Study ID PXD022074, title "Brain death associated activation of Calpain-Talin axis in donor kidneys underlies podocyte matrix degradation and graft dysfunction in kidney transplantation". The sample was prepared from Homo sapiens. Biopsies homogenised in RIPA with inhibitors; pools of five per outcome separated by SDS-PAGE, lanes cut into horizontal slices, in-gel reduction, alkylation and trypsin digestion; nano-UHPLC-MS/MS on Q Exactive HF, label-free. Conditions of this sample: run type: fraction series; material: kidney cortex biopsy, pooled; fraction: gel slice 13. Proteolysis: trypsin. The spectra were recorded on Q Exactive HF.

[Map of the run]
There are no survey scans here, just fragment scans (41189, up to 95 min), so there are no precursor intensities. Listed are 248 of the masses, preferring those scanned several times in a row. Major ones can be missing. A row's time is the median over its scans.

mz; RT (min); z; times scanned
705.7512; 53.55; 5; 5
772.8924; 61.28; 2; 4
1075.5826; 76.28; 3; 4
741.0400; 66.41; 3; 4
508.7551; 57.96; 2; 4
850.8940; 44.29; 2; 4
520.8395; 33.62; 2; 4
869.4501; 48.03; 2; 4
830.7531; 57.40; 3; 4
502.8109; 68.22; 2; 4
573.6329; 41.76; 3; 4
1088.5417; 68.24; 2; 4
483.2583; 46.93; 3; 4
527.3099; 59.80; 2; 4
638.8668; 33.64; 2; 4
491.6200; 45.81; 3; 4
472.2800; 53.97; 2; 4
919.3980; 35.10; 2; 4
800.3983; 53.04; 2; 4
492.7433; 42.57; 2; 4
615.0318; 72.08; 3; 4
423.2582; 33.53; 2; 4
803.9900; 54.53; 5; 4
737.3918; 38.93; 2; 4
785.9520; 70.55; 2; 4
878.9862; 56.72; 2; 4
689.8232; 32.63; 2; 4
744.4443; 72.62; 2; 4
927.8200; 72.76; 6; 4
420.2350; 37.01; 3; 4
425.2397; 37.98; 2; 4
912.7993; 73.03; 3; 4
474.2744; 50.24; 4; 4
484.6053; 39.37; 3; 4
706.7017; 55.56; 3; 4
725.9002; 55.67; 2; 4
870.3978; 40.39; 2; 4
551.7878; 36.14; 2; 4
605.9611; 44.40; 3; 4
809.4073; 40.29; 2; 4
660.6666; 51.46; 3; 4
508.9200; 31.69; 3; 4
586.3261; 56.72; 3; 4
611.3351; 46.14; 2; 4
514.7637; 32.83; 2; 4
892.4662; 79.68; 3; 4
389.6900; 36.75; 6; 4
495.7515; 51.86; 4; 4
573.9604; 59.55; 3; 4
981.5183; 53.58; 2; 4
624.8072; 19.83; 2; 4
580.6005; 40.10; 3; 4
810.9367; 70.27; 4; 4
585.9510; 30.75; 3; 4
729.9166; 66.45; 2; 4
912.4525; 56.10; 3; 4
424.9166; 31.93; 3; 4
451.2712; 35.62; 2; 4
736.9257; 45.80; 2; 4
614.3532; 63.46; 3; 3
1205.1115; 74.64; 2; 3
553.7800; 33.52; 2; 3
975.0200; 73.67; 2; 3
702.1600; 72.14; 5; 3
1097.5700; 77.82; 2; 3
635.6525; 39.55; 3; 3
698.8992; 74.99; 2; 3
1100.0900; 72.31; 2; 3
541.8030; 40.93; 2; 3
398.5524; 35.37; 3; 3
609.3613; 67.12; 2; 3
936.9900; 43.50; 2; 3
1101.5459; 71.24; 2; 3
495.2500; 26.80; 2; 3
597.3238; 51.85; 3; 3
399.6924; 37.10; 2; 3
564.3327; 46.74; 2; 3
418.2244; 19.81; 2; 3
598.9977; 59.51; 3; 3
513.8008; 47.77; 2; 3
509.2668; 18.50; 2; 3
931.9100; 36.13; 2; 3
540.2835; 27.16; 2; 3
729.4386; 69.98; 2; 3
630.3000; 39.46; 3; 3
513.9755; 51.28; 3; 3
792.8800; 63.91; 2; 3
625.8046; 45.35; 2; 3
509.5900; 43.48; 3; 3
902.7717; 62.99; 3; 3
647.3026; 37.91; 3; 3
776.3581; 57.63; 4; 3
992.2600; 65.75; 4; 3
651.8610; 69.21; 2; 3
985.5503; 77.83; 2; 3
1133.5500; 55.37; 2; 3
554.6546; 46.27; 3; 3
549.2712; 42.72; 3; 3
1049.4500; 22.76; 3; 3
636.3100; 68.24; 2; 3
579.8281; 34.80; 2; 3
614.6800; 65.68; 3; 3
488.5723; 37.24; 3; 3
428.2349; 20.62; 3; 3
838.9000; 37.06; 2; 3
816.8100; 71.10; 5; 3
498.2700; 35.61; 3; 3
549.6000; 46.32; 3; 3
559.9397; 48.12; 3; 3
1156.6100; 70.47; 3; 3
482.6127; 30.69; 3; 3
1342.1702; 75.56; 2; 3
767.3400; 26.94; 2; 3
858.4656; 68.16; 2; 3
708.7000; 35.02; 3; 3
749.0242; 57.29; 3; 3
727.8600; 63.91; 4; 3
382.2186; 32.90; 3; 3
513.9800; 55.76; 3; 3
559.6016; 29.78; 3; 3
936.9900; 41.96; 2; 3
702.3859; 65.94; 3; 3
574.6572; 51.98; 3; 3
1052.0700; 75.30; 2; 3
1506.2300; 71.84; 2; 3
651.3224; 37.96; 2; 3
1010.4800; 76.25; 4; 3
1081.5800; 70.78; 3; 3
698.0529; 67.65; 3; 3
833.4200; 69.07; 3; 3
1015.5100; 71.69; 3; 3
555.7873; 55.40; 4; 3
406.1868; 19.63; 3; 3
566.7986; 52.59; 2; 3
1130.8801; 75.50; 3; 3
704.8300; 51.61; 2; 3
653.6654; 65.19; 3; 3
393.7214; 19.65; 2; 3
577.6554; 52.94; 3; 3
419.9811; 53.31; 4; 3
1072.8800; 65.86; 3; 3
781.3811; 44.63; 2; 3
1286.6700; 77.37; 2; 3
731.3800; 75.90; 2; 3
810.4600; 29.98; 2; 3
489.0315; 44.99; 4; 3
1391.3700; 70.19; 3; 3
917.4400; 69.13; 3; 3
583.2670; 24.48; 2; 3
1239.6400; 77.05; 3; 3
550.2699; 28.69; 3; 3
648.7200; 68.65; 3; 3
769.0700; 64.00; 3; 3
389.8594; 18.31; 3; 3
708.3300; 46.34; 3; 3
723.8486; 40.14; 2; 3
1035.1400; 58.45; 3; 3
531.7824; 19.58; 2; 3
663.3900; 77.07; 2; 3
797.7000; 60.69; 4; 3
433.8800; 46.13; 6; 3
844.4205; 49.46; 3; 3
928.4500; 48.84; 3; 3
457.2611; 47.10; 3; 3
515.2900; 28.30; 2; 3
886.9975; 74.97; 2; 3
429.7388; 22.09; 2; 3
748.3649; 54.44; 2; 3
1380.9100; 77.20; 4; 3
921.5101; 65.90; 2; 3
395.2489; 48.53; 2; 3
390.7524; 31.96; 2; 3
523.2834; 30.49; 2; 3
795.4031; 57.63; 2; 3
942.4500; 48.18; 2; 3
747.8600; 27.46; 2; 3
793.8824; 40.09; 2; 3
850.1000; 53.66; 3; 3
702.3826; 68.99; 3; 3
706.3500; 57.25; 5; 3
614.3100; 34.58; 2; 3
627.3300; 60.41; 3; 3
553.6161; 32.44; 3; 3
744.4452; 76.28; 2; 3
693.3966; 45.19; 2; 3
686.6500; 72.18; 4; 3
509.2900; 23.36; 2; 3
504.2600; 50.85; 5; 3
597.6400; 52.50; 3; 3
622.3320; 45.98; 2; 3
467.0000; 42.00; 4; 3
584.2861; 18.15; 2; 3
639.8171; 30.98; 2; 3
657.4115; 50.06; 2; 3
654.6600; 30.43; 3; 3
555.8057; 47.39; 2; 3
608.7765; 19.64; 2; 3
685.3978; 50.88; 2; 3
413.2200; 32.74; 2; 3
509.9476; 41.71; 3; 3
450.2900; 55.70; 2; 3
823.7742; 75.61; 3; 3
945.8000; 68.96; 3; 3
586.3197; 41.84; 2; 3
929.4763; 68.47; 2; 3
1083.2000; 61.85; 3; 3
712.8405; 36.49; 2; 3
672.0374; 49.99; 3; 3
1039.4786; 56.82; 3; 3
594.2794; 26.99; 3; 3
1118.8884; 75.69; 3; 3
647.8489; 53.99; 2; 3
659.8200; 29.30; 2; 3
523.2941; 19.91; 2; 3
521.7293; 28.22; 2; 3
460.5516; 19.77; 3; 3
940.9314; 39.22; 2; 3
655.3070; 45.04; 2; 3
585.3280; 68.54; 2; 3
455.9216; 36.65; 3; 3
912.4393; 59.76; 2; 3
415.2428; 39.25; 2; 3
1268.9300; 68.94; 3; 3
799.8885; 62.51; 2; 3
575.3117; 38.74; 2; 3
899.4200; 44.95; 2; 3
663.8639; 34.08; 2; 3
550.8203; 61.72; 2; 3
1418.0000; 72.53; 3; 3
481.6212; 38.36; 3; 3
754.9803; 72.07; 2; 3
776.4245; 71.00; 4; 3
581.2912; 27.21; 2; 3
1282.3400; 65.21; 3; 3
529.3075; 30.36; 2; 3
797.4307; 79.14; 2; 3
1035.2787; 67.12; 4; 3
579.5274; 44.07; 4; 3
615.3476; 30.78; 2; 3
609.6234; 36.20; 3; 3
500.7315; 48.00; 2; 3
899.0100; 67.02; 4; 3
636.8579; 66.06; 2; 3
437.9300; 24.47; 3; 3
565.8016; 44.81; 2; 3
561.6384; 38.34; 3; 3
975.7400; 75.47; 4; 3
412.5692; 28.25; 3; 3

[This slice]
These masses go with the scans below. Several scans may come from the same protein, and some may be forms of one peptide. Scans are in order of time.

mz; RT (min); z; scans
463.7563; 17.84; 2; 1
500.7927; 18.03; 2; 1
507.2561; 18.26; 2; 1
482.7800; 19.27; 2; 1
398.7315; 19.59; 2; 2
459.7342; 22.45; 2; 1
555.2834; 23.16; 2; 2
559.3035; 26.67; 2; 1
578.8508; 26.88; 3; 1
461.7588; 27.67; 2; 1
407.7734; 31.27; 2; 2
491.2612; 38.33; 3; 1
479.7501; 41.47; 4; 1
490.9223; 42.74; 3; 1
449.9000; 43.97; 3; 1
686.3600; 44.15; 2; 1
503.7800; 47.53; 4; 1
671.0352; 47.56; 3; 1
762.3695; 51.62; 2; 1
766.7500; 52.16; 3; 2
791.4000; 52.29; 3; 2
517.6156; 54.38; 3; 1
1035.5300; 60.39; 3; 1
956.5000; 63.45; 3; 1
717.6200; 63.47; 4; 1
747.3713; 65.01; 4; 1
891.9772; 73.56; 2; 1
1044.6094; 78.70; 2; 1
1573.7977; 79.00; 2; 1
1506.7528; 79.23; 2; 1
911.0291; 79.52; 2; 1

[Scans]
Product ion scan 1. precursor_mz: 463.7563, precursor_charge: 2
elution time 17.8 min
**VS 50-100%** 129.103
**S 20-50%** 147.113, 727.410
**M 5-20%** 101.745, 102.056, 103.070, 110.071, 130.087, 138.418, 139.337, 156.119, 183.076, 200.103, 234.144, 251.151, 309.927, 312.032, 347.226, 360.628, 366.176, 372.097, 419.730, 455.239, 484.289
Identified fragments:
147.113: y1
234.144: y2
347.226: y3
484.289: y4
727.410: y6
200.103: b2
129.103: y1-H2O
130.087: y1-NH3
419.730: y7-NH3^2+
183.076: b2-NH3
455.239: parent-NH3^2+
251.151: internal HL
366.176: internal DHL
110.071: Imm-H
Putative peptide: AQKDHLSK
Confidence in the match: 99%
Protein: TRAF family member-associated NF-kappa-B activator (TANK, Q92844)

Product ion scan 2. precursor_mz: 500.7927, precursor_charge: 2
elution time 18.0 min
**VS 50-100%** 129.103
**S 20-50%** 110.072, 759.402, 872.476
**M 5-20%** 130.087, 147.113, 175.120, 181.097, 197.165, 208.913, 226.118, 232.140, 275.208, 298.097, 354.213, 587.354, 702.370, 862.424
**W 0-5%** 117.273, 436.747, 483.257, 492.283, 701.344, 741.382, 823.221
Identified fragments:
175.120: y1
232.140: y2
759.402: y7
436.747: y8^2+
492.283: parent-NH3^2+
Putative peptide: KLDLEGIGR
Confidence in the match: 55%
Next best: KLVEDALGR 35%; KLQQENLK 5%

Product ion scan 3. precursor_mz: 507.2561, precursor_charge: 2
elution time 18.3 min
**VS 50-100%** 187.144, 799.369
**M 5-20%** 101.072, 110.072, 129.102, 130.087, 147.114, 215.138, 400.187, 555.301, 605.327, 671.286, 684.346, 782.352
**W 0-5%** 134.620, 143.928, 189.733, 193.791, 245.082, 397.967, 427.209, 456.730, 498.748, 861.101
Identified fragments:
147.114: y1
555.301: y4
684.346: y5
799.369: y6
400.187: y6^2+
456.730: y7^2+
215.138: b2
129.102: y1-H2O
130.087: y1-NH3
782.352: y6-NH3
187.144: a2
498.748: parent-NH3^2+
110.072: Imm-H
Putative peptide: TLDEHRDK
Confidence in the match: 99%
Protein: O-phosphoseryl-tRNA(Sec) selenium transferase (SEPSECS, Q9HD40)

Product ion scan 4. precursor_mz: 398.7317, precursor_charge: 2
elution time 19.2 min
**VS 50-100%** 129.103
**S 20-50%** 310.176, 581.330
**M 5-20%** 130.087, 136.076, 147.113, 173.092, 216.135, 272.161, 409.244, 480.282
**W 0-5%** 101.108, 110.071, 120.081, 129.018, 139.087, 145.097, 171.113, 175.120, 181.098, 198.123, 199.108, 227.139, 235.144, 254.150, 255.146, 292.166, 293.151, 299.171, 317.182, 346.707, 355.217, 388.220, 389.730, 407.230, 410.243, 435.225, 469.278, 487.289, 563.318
Identified fragments:
147.113: y1
310.176: y2
409.244: y3
480.282: y4
581.330: y5
355.217: y6^2+
216.135: b2
317.182: b3
388.220: b4
487.289: b5
129.103: y1-H2O
130.087: y1-NH3
292.166: y2-H2O
293.151: y2-NH3
563.318: y5-H2O
346.707: y6-NH3^2+
198.123: b2-H2O
199.108: b2-NH3
299.171: b3-H2O
469.278: b5-H2O
235.144: b5-H2O^2+
389.730: parent-H2O^2+
145.097: internal TA-CO
171.113: internal AV
173.092: internal TA
254.150: internal TAV-H2O
272.161: internal TAV
435.225: internal TAVY
101.108: Imm-K
136.076: Imm-Y
Putative peptide: SKTAVYK
Confidence in the match: 99%
Protein: Caveolae-associated protein 1 (CAVIN1, Q6NZI2)

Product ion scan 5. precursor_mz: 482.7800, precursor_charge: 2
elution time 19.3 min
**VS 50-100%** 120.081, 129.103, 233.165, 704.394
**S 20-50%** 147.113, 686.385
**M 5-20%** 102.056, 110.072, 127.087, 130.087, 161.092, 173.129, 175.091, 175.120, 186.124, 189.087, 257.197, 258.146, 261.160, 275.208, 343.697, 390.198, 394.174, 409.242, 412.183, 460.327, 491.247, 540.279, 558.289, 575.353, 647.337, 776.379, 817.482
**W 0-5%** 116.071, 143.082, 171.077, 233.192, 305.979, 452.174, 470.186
Identified fragments:
147.113: y1
275.208: y2
460.327: y4
575.353: y5
704.394: y6
817.482: y7
409.242: y7^2+
261.160: b2
390.198: b3
129.103: y1-H2O
130.087: y1-NH3
257.197: y2-H2O
686.385: y6-H2O
343.697: y6-H2O^2+
233.165: a2
186.124: internal GK
102.056: Imm-E
120.081: Imm-F
Putative peptide: FIEDGKKK
Confidence in the match: 90%
Protein: Cytochrome P450 7B1 (CYP7B1, O75881)

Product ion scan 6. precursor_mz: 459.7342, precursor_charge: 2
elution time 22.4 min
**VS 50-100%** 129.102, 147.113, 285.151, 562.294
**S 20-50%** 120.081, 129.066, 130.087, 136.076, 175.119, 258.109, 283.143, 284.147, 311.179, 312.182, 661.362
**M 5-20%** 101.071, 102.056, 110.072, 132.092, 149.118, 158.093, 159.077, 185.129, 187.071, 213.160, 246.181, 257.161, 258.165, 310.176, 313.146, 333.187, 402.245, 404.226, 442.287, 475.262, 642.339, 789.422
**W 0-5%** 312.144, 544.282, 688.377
Identified fragments:
175.119: y1
333.187: y3
404.226: y4
475.262: y5
562.294: y6
661.362: y7
129.066: b2
258.109: b3
158.093: y1-NH3
544.282: y6-H2O
101.071: a2
102.056: Imm-E
Putative peptide: AGEVSAATGR
Confidence in the match: 99%
Protein: Cytochrome P450 7B1 (CYP7B1, O75881)

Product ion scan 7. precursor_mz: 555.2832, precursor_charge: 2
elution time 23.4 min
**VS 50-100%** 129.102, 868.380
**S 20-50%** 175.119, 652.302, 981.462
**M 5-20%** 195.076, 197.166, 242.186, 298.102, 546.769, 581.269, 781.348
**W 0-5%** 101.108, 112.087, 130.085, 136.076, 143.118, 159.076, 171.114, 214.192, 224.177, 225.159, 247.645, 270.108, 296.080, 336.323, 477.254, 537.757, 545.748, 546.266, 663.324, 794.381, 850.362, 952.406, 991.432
Identified fragments:
175.119: y1
581.269: y4
652.302: y5
781.348: y6
868.380: y7
981.462: y8
242.186: b2
850.362: y7-H2O
224.177: b2-H2O
225.159: b2-NH3
101.108: a1
214.192: a2
546.769: parent-NH3^2+
112.087: Imm-R-NH3
136.076: Imm-Y
Putative peptide: KLSEAYNER
Confidence in the match: 99%
Protein: O-phosphoseryl-tRNA(Sec) selenium transferase (SEPSECS, Q9HD40)

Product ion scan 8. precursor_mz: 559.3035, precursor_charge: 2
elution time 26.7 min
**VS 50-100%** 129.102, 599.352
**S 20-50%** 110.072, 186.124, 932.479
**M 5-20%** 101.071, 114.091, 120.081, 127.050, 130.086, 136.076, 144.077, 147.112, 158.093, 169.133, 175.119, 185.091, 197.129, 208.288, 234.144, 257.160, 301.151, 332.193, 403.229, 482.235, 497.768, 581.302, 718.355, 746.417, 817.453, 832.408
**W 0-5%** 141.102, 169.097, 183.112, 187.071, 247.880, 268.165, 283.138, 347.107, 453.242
Identified fragments:
147.112: y1
332.193: y3
403.229: y4
599.352: y6
746.417: y7
817.453: y8
932.479: y9
186.124: b2
301.151: b3
129.102: y1-H2O
130.086: y1-NH3
257.160: y2-H2O
169.097: b2-NH3
283.138: b3-H2O
268.165: internal PVA
453.242: internal PVAGQ
101.071: Imm-Q
120.081: Imm-F
Putative peptide: GKDAFPVAGQK
Confidence in the match: 99%
Protein: UV excision repair protein RAD23 homolog B (RAD23B, P54727)

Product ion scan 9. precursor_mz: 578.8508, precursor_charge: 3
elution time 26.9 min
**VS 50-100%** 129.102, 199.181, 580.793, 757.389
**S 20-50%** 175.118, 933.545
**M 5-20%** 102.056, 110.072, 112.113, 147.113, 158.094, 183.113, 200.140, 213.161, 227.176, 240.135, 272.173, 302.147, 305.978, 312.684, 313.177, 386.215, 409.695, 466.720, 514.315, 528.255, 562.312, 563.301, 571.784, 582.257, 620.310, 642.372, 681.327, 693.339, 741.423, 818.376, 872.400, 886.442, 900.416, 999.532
Identified fragments: none made
Putative peptide: not identified

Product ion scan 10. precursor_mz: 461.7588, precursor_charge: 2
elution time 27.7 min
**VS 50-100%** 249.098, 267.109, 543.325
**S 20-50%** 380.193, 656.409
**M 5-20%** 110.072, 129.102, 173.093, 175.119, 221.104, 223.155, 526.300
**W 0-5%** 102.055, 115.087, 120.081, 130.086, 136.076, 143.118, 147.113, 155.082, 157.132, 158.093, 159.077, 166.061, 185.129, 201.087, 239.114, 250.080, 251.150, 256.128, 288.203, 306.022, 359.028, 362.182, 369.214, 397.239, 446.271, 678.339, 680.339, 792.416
Identified fragments:
175.119: y1
288.203: y2
446.271: y4
543.325: y5
656.409: y6
397.239: y7^2+
267.109: b2
380.193: b3
158.093: y1-NH3
526.300: y5-NH3
249.098: b2-H2O
362.182: b3-H2O
102.055: a1
239.114: a2
155.082: internal PG
159.077: internal GT
223.155: internal HI-CO
251.150: internal HI
256.128: internal PGT
369.214: internal IPGT
110.072: Imm-H
Putative peptide: EHIPGTLR
Confidence in the match: 99%
Protein: Pyruvate dehydrogenase protein X component, mitochondrial (PDHX, O00330)

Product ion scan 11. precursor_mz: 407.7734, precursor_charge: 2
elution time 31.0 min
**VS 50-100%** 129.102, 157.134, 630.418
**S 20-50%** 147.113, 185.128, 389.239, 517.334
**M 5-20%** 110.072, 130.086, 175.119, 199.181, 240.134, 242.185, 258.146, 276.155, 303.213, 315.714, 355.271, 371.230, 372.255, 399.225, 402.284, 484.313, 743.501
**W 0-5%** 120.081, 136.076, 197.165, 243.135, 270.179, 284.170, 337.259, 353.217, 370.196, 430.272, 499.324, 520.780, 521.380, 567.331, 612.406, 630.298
Identified fragments:
147.113: y1
276.155: y2
389.239: y3
517.334: y4
630.418: y5
315.714: y5^2+
743.501: y6
372.255: y6^2+
185.128: b2
129.102: y1-H2O
130.086: y1-NH3
258.146: y2-H2O
371.230: y3-H2O
499.324: y4-H2O
612.406: y5-H2O
521.380: b5-H2O
157.134: a2
242.185: internal LK
243.135: internal LE
355.271: internal LLK
484.313: internal LKLE
Putative peptide: ALLKLEK
Confidence in the match: 99%
Protein: COP9 signalosome complex subunit 1 (GPS1, Q13098)

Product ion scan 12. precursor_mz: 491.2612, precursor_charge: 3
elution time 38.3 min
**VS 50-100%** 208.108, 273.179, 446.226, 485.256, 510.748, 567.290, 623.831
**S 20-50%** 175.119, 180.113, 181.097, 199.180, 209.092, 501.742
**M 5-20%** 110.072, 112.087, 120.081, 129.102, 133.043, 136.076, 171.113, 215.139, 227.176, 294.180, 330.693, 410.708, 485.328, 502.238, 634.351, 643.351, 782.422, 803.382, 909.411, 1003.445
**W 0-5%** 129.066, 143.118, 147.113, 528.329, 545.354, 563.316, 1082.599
Identified fragments:
175.119: y1
545.354: y4
273.179: y4^2+
330.693: y5^2+
410.708: y6^2+
446.226: y7^2+
510.748: y8^2+
567.290: y9^2+
623.831: y10^2+
528.329: y4-NH3
643.351: y5-NH3
803.382: y6-NH3
501.742: y8-H2O^2+
502.238: y8-NH3^2+
208.108: b2-H2O
209.092: b2-NH3
563.316: b5-H2O
634.351: b6-H2O
909.411: b8-H2O
485.256: parent-H2O^3+
199.180: internal LL-CO
215.139: internal TL
227.176: internal LL
112.087: Imm-R-NH3
133.043: Imm-C(cam)
Putative peptide: QPLLEAC(+57.02)DTLRR
Confidence in the match: 99%
Protein: Probable cysteine--tRNA ligase, mitochondrial (CARS2, Q9HA77)

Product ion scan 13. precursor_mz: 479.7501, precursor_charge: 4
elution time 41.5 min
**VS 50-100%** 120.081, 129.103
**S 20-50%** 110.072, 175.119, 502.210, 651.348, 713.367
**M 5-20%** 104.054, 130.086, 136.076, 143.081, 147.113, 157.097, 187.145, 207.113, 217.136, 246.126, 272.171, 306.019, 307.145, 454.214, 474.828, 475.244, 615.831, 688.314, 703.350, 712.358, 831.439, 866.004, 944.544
Identified fragments:
175.119: y1
475.244: y3
703.350: y5
831.439: y6
944.544: y7
615.831: y10^2+
651.348: y11^2+
502.210: b4
712.358: b13-H2O^2+
246.126: a2
110.072: Imm-H
136.076: Imm-Y
Putative peptide: C(+57.02)LNNLAASQLKLDHYR
Confidence in the match: 99%
Protein: Peptidyl-prolyl cis-trans isomerase FKBP8 (FKBP8, Q14318)

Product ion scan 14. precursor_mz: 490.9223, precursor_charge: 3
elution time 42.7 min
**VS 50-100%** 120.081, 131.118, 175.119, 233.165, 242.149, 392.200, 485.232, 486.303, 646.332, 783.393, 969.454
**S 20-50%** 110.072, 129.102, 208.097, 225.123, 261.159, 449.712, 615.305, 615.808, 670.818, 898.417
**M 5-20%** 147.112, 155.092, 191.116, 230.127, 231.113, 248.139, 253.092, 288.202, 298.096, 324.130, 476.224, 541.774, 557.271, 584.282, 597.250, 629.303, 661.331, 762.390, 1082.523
Identified fragments:
175.119: y1
288.202: y2
486.303: y4
646.332: y5
783.393: y6
392.200: y6^2+
898.417: y7
449.712: y7^2+
969.454: y8
485.232: y8^2+
541.774: y9^2+
615.305: y10^2+
242.149: b2
629.303: y5-NH3
476.224: y8-H2O^2+
670.818: y11-NH3^2+
225.123: b2-NH3
233.165: internal FI-CO
253.092: internal DH
261.159: internal FI
298.096: internal HC(+57.02)
324.130: internal ADH
110.072: Imm-H
120.081: Imm-F
615.808: y10^2+ M+1
Putative peptide: LQFIADHC(+57.02)PTLR
Confidence in the match: 99%
Protein: COP9 signalosome complex subunit 1 (GPS1, Q13098)

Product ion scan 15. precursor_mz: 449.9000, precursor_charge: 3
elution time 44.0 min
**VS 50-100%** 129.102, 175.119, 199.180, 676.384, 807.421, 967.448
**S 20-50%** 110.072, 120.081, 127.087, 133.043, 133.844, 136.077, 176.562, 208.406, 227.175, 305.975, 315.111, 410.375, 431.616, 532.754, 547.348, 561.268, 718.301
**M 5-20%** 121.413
Identified fragments:
175.119: y1
547.348: y4
676.384: y5
807.421: y6
967.448: y7
532.754: y8^2+
561.268: y9^2+
227.175: b2
199.180: a2
315.111: internal GPC(+57.02)
133.043: Imm-C(cam)
Putative peptide: LLGPC(+57.02)MEIMKR
Confidence in the match: 90%
Protein: cAMP-dependent protein kinase type II-beta regulatory subunit (PRKAR2B, P31323)

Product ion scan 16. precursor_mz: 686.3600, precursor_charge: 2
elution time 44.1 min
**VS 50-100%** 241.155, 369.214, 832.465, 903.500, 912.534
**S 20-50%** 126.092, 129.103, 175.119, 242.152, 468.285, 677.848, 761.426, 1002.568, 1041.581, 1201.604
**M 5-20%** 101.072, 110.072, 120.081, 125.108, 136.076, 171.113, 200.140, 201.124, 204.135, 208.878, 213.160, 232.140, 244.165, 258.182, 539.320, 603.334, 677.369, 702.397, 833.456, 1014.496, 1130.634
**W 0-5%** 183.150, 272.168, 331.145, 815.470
Identified fragments:
175.119: y1
272.168: y2
603.334: y5
702.397: y6
815.470: y7
912.534: y8
1041.581: y9
1201.604: y10
171.113: b1
331.145: b2
677.848: parent-NH3^2+
Putative peptide: (+42.01)-KC(+57.02)EPIVMTVPR
Confidence in the match: 80%
Next best: K(+42.01)C(+57.02)EPIVMTVPR 10%
Protein: Coronin-1B (CORO1B, Q9BR76)

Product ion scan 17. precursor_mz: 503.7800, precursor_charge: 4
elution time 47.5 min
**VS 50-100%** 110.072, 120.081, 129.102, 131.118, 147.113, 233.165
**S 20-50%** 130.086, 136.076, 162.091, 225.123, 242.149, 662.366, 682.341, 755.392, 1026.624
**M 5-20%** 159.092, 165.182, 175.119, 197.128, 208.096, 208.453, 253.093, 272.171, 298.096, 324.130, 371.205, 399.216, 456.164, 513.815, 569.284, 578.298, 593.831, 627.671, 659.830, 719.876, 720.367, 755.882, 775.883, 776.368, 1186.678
Identified fragments:
147.113: y1
1026.624: y9
513.815: y9^2+
1186.678: y10
593.831: y10^2+
662.366: y11^2+
719.876: y12^2+
755.392: y13^2+
242.149: b2
129.102: y1-H2O
130.086: y1-NH3
225.123: b2-NH3
371.205: b3-H2O
253.093: internal DH
298.096: internal HC(+57.02)
324.130: internal ADH
110.072: Imm-H
120.081: Imm-F
Putative peptide: LQFIADHC(+57.02)PTLRVEALK as its M+1 isotope
Confidence in the match: 90%
Protein: COP9 signalosome complex subunit 1 (GPS1, Q13098)

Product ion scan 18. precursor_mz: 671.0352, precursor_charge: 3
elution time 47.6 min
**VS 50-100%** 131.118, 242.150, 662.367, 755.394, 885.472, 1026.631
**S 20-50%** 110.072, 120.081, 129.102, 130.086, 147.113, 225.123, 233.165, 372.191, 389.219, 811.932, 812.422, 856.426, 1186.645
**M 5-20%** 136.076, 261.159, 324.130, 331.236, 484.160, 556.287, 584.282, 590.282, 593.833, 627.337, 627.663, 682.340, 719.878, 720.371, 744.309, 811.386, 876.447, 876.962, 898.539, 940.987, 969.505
Relative to scan 14, the neutral mass is about 540.34 Da heavier. Recurring here: that scan's b2. Moved by the same mass, divided by the ion's charge: that scan's y4 to 1026.631 (y9 here), y5 to 1186.645 (y10 here), y6^2+ to 662.367 (y11^2+ here), y7^2+ to 719.878 (y12^2+ here), y8^2+ to 755.394 (y13^2+ here).
Identified fragments:
147.113: y1
331.236: y3
1026.631: y9
1186.645: y10
593.833: y10^2+
662.367: y11^2+
719.878: y12^2+
755.394: y13^2+
811.932: y14^2+
885.472: y15^2+
242.150: b2
389.219: b3
876.447: b15^2+
129.102: y1-H2O
130.086: y1-NH3
876.962: y15-NH3^2+
940.987: y16-NH3^2+
225.123: b2-NH3
372.191: b3-NH3
233.165: internal FI-CO
261.159: internal FI
324.130: internal ADH
484.160: internal ADHC(+57.02)
110.072: Imm-H
120.081: Imm-F
Putative peptide: LQFIADHC(+57.02)PTLRVEALK
Confidence in the match: 90%
Protein: COP9 signalosome complex subunit 1 (GPS1, Q13098)

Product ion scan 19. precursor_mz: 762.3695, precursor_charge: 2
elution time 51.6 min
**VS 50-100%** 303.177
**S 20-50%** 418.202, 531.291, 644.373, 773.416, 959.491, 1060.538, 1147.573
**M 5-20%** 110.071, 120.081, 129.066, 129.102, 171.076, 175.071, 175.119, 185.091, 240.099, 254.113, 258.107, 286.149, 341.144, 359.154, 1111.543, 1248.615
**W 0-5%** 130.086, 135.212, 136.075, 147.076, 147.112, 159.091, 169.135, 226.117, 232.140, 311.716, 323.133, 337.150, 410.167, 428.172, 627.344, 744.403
Identified fragments:
175.119: y1
303.177: y2
418.202: y3
531.291: y4
644.373: y5
773.416: y6
959.491: y7
1060.538: y8
1147.573: y9
1248.615: y10
175.071: b2
286.149: y2-NH3
627.344: y5-NH3
258.107: b3-H2O
359.154: b4-H2O
147.076: a2
159.091: Imm-W
Putative peptide: SSTTSTWELLDQR
Confidence in the match: 99%
Protein: Probable cysteine--tRNA ligase, mitochondrial (CARS2, Q9HA77)

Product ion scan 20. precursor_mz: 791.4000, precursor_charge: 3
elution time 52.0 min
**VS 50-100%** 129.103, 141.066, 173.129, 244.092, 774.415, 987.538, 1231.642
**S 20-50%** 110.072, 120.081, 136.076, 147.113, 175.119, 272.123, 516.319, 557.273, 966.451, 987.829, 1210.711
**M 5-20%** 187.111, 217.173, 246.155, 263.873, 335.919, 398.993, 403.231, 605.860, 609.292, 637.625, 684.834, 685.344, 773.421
Identified fragments: none made
Putative peptide: unknown

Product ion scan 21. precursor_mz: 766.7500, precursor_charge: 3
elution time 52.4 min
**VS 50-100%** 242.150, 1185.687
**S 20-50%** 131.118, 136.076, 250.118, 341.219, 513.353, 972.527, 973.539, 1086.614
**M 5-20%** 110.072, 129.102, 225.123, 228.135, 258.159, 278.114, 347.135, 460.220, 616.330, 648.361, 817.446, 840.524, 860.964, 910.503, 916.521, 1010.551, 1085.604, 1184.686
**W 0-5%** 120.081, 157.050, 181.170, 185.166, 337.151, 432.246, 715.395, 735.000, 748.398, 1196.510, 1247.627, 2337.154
Identified fragments: none made
Putative peptide: not identified

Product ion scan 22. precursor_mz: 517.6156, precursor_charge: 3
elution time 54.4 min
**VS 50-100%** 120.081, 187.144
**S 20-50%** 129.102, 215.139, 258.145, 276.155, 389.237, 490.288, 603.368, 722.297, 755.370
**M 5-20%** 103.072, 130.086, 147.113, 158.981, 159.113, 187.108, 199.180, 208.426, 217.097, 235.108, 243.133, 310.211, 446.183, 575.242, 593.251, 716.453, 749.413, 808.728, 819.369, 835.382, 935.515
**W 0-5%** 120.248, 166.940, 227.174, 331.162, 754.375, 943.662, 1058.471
Identified fragments:
147.113: y1
276.155: y2
389.237: y3
490.288: y4
603.368: y5
716.453: y6
593.251: b5
722.297: b6
835.382: b7
129.102: y1-H2O
130.086: y1-NH3
258.145: y2-H2O
575.242: b5-H2O
235.108: a2
187.144: internal LT-CO
199.180: internal IL-CO
215.139: internal LT
227.174: internal IL
243.133: internal EI
331.162: internal DSK
120.081: Imm-F
Putative peptide: FDSKDEILLTLEK
Confidence in the match: 98%
Protein: Mitochondrial-processing peptidase subunit alpha (PMPCA, Q10713)

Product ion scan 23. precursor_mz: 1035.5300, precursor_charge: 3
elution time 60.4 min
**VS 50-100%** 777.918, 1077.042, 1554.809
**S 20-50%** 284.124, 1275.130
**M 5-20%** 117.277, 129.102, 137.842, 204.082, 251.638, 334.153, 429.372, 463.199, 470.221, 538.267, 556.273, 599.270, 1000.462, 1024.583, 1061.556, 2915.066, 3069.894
Identified fragments:
1061.556: y9
1554.809: y14
777.918: y14^2+
1077.042: y20^2+
1275.130: y24^2+
556.273: b5
129.102: y1-H2O
538.267: b5-H2O
470.221: internal PESGV
Putative peptide: ELQNAPDAIPESGVEPPALDTAWVEATRK
Confidence in the match: 60%
Next best: none of these 40%
Protein: COP9 signalosome complex subunit 1 (GPS1, Q13098), if the peptide is right

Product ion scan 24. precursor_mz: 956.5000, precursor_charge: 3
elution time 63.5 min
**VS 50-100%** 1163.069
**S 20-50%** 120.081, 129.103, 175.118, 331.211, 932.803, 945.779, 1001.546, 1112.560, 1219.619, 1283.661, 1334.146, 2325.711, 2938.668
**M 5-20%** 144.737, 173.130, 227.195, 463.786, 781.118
Identified fragments:
175.118: y1
331.211: y3
1112.560: y19^2+
1163.069: y20^2+
1219.619: y21^2+
1283.661: y22^2+
1334.146: y23^2+
120.081: Imm-F
Putative peptide: AKTQLTSMLMMNLESRPVIFEDVGR as its M+1 isotope
Confidence in the match: 90%
Protein: Mitochondrial-processing peptidase subunit alpha (PMPCA, Q10713)

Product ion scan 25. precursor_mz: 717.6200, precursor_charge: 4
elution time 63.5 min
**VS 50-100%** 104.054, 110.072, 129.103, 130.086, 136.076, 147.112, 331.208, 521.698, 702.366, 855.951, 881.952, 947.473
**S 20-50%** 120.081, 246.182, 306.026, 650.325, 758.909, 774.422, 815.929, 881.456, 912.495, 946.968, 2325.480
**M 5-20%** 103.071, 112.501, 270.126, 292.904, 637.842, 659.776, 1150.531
Identified fragments:
331.208: y3
637.842: y11^2+
702.366: y12^2+
758.909: y13^2+
815.929: y14^2+
881.456: y15^2+
946.968: y16^2+
104.054: Imm-M
120.081: Imm-F
881.952: y15^2+ M+1
947.473: y16^2+ M+1
Putative peptide: AKTQLTSMLMMNLESRPVIFEDVGR as its M+1 isotope
Confidence in the match: 80%
Next best: AKTQ(+0.98)LTSMLMMNLESRPVIFEDVGR 10%
Protein: Mitochondrial-processing peptidase subunit alpha (PMPCA, Q10713)

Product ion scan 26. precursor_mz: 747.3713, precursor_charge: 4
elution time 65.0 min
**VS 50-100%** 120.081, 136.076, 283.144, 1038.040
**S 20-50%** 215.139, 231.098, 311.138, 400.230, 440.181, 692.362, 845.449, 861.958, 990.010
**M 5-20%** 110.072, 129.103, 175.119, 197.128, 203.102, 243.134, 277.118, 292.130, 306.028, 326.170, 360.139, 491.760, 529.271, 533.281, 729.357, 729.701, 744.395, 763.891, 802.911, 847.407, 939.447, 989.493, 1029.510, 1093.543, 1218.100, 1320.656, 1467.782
Identified fragments:
175.119: y1
400.230: y3
529.271: y4
744.395: y6
845.449: y7
802.911: y13^2+
1038.040: y17^2+
692.362: y17^3+
311.138: b2
440.181: b3
283.144: a2
197.128: internal IT-H2O
203.102: internal TE-CO
215.139: internal IT
231.098: internal TE
243.134: internal EI
277.118: internal FE
360.139: internal TEE
110.072: Imm-H
120.081: Imm-F
136.076: Imm-Y
Putative peptide: YFEITEEPPYIHFLNTFTSKEPQR
Confidence in the match: 90%
Protein: Coronin-1B (CORO1B, Q9BR76)

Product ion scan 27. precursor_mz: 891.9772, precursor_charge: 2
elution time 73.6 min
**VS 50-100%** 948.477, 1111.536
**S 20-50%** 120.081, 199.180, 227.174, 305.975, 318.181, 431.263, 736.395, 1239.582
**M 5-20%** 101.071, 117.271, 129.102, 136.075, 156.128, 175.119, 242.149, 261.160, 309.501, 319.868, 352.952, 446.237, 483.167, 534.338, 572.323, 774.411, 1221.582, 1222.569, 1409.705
Identified fragments:
175.119: y1
534.338: y4
736.395: y6
948.477: y8
1111.536: y9
1409.705: y12
227.174: b2
431.263: b4
1221.582: y10-H2O
1222.569: y10-NH3
199.180: a2
242.149: internal IQ
261.160: internal LF
318.181: internal LFG
446.237: internal FGIQ
101.071: Imm-Q
120.081: Imm-F
136.075: Imm-Y
Putative peptide: LLFGIQYPDSDVLFR
Confidence in the match: 99%
Protein: Cytochrome P450 7B1 (CYP7B1, O75881)

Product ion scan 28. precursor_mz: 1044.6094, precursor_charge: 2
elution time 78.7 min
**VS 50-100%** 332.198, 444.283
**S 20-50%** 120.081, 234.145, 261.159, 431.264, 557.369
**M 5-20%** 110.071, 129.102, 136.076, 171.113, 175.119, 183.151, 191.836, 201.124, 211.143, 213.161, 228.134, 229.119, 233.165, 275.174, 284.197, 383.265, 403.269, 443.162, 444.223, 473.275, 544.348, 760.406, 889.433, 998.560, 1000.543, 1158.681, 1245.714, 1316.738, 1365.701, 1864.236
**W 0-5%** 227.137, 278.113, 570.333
Identified fragments:
234.145: y2
444.283: y4
557.369: y5
1158.681: y12
1245.714: y13
1316.738: y14
261.159: b2
332.198: b3
431.264: b4
544.348: b5
129.102: y1-H2O
233.165: a2
403.269: a4
171.113: internal AV
183.151: internal LP-CO
201.124: internal LS
211.143: internal LP
213.161: internal VI
229.119: internal VE
284.197: internal LAV
383.265: internal AVIV
120.081: Imm-F
Putative peptide: FLAVIVEASGGGAFLVLPLSK
Confidence in the match: 99%
Protein: Coronin-1B (CORO1B, Q9BR76)

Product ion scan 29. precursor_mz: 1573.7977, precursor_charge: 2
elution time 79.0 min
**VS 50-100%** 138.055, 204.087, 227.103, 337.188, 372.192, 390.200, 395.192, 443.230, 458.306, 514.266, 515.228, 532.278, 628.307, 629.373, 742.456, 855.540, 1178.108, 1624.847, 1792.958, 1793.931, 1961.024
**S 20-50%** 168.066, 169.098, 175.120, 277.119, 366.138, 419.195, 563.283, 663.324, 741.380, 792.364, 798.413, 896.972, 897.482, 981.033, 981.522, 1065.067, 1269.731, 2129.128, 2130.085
Identified fragments:
175.120: y1
458.306: y4
629.373: y6
742.456: y7
855.540: y8
1269.731: y11
1624.847: y14
1792.958: y16
896.972: y16^2+
1961.024: y18
981.033: y18^2+
2129.128: y20
1065.067: y20^2+
1178.108: y22^2+
277.119: b2
390.200: b3
532.278: b5
663.324: b6
792.364: b7
372.192: b3-H2O
443.230: b4-H2O
514.266: b5-H2O
169.098: internal PA
227.103: internal EP
337.188: internal PAPA
395.192: internal PEPA
563.283: internal PEPAPA
Putative peptide: EFLAAMEPEPAPAPAPEEWLDILGNGLLR
Confidence in the match: 99%
Protein: Peptidyl-prolyl cis-trans isomerase FKBP8 (FKBP8, Q14318)

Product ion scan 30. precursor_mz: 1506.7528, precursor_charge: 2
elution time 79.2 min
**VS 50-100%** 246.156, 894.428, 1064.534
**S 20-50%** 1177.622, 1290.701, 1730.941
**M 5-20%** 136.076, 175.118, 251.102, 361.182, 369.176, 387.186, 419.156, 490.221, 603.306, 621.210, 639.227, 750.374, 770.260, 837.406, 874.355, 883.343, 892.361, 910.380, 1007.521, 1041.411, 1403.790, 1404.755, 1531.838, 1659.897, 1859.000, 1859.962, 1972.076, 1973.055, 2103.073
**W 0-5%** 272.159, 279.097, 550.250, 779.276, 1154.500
Identified fragments:
175.118: y1
246.156: y2
361.182: y3
490.221: y4
603.306: y5
750.374: y6
837.406: y7
894.428: y8
1007.521: y9
1064.534: y10
1177.622: y11
1290.701: y12
1403.790: y13
1531.838: y14
1659.897: y15
1730.941: y16
1859.000: y17
1972.076: y18
272.159: b3
387.186: b4
550.250: b5
910.380: b9
1041.411: b10
1154.500: b11
369.176: b4-H2O
892.361: b9-H2O
251.102: internal YS
279.097: internal DY
136.076: Imm-Y
Putative peptide: SAIDYSDSAMLQAQQLLLGLGSFLEDAR
Confidence in the match: 99%
Protein: Probable cysteine--tRNA ligase, mitochondrial (CARS2, Q9HA77)

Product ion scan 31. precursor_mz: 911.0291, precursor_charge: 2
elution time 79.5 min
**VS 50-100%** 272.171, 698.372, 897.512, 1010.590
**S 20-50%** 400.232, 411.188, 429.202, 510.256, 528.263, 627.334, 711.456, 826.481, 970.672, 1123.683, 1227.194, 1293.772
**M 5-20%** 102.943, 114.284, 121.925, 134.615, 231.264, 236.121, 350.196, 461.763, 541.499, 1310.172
Identified fragments:
272.171: y2
400.232: y3
711.456: y6
826.481: y7
897.512: y8
1010.590: y9
1123.683: y10
1293.772: y12
429.202: b4
528.263: b5
627.334: b6
698.372: b7
411.188: b4-H2O
510.256: b5-H2O
Putative peptide: (+42.01)-GLDTVVALLADVVLQPR
Confidence in the match: 90%
Protein: Mitochondrial-processing peptidase subunit alpha (PMPCA, Q10713)

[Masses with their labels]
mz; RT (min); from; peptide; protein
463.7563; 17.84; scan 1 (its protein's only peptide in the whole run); AQKDHLSK; TANK (rests on one peptide)
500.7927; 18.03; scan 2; KLDLEGIGR (uncertain); -
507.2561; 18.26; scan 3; TLDEHRDK; SEPSECS
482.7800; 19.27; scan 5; FIEDGKKK; CYP7B1
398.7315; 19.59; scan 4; SKTAVYK; CAVIN1
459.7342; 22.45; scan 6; AGEVSAATGR; CYP7B1
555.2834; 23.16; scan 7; KLSEAYNER; SEPSECS
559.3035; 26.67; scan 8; GKDAFPVAGQK; RAD23B
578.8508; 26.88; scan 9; not assigned; -
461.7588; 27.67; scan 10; EHIPGTLR; PDHX
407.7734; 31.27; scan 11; ALLKLEK; GPS1
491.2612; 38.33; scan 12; QPLLEAC(+57.02)DTLRR; CARS2
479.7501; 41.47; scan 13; C(+57.02)LNNLAASQLKLDHYR; FKBP8
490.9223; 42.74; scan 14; LQFIADHC(+57.02)PTLR; GPS1
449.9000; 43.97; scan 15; LLGPC(+57.02)MEIMKR; PRKAR2B
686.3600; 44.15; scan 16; (+42.01)-KC(+57.02)EPIVMTVPR (site uncertain); CORO1B
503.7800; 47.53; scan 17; LQFIADHC(+57.02)PTLRVEALK as its M+1 isotope; GPS1
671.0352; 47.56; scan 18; LQFIADHC(+57.02)PTLRVEALK; GPS1
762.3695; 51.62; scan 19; SSTTSTWELLDQR; CARS2
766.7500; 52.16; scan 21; not assigned; -
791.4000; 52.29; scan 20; not assigned; -
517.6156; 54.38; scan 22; FDSKDEILLTLEK; PMPCA
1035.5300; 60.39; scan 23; ELQNAPDAIPESGVEPPALDTAWVEATRK (uncertain); GPS1, if the peptide is right
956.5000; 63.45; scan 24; AKTQLTSMLMMNLESRPVIFEDVGR as its M+1 isotope; PMPCA
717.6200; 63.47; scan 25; AKTQLTSMLMMNLESRPVIFEDVGR as its M+1 isotope (uncertain); PMPCA
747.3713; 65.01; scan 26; YFEITEEPPYIHFLNTFTSKEPQR; CORO1B
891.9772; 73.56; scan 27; LLFGIQYPDSDVLFR; CYP7B1
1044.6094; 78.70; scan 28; FLAVIVEASGGGAFLVLPLSK; CORO1B
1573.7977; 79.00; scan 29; EFLAAMEPEPAPAPAPEEWLDILGNGLLR; FKBP8
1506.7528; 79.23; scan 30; SAIDYSDSAMLQAQQLLLGLGSFLEDAR; CARS2
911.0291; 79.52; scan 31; (+42.01)-GLDTVVALLADVVLQPR; PMPCA

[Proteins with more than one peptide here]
- Scans 3 and 7: 2 peptides of O-phosphoseryl-tRNA(Sec) selenium transferase (SEPSECS, Q9HD40). These scans cover residues 354-362 and 379-386 of its 501 residues.
- Scans 5, 6 and 27: 3 peptides of Cytochrome P450 7B1 (CYP7B1, O75881). These scans cover residues 2-11, 418-425 and 487-501 of its 506 residues.
- Scans 11, 14, 17 and 18: 3 peptides of COP9 signalosome complex subunit 1 (GPS1, Q13098). These scans cover residues 60-76 and 138-144 of its 491 residues. Scan 23 may belong here too.
- Scans 12, 19 and 30: 3 peptides of Probable cysteine--tRNA ligase, mitochondrial (CARS2, Q9HA77). These scans cover residues 351-378, 520-531 and 544-556 of its 564 residues.
- Scans 13 and 29: 2 peptides of Peptidyl-prolyl cis-trans isomerase FKBP8 (FKBP8, Q14318). These scans cover residues 75-103 and 274-289 of its 412 residues.
- Scans 16, 26 and 28: 3 peptides of Coronin-1B (CORO1B, Q9BR76). These scans cover residues 47-67, 294-317 and 344-354 of its 489 residues.
- Scans 22, 24, 25 and 31: 3 peptides of Mitochondrial-processing peptidase subunit alpha (PMPCA, Q10713). These scans cover residues 123-135, 159-175 and 427-451 of its 525 residues.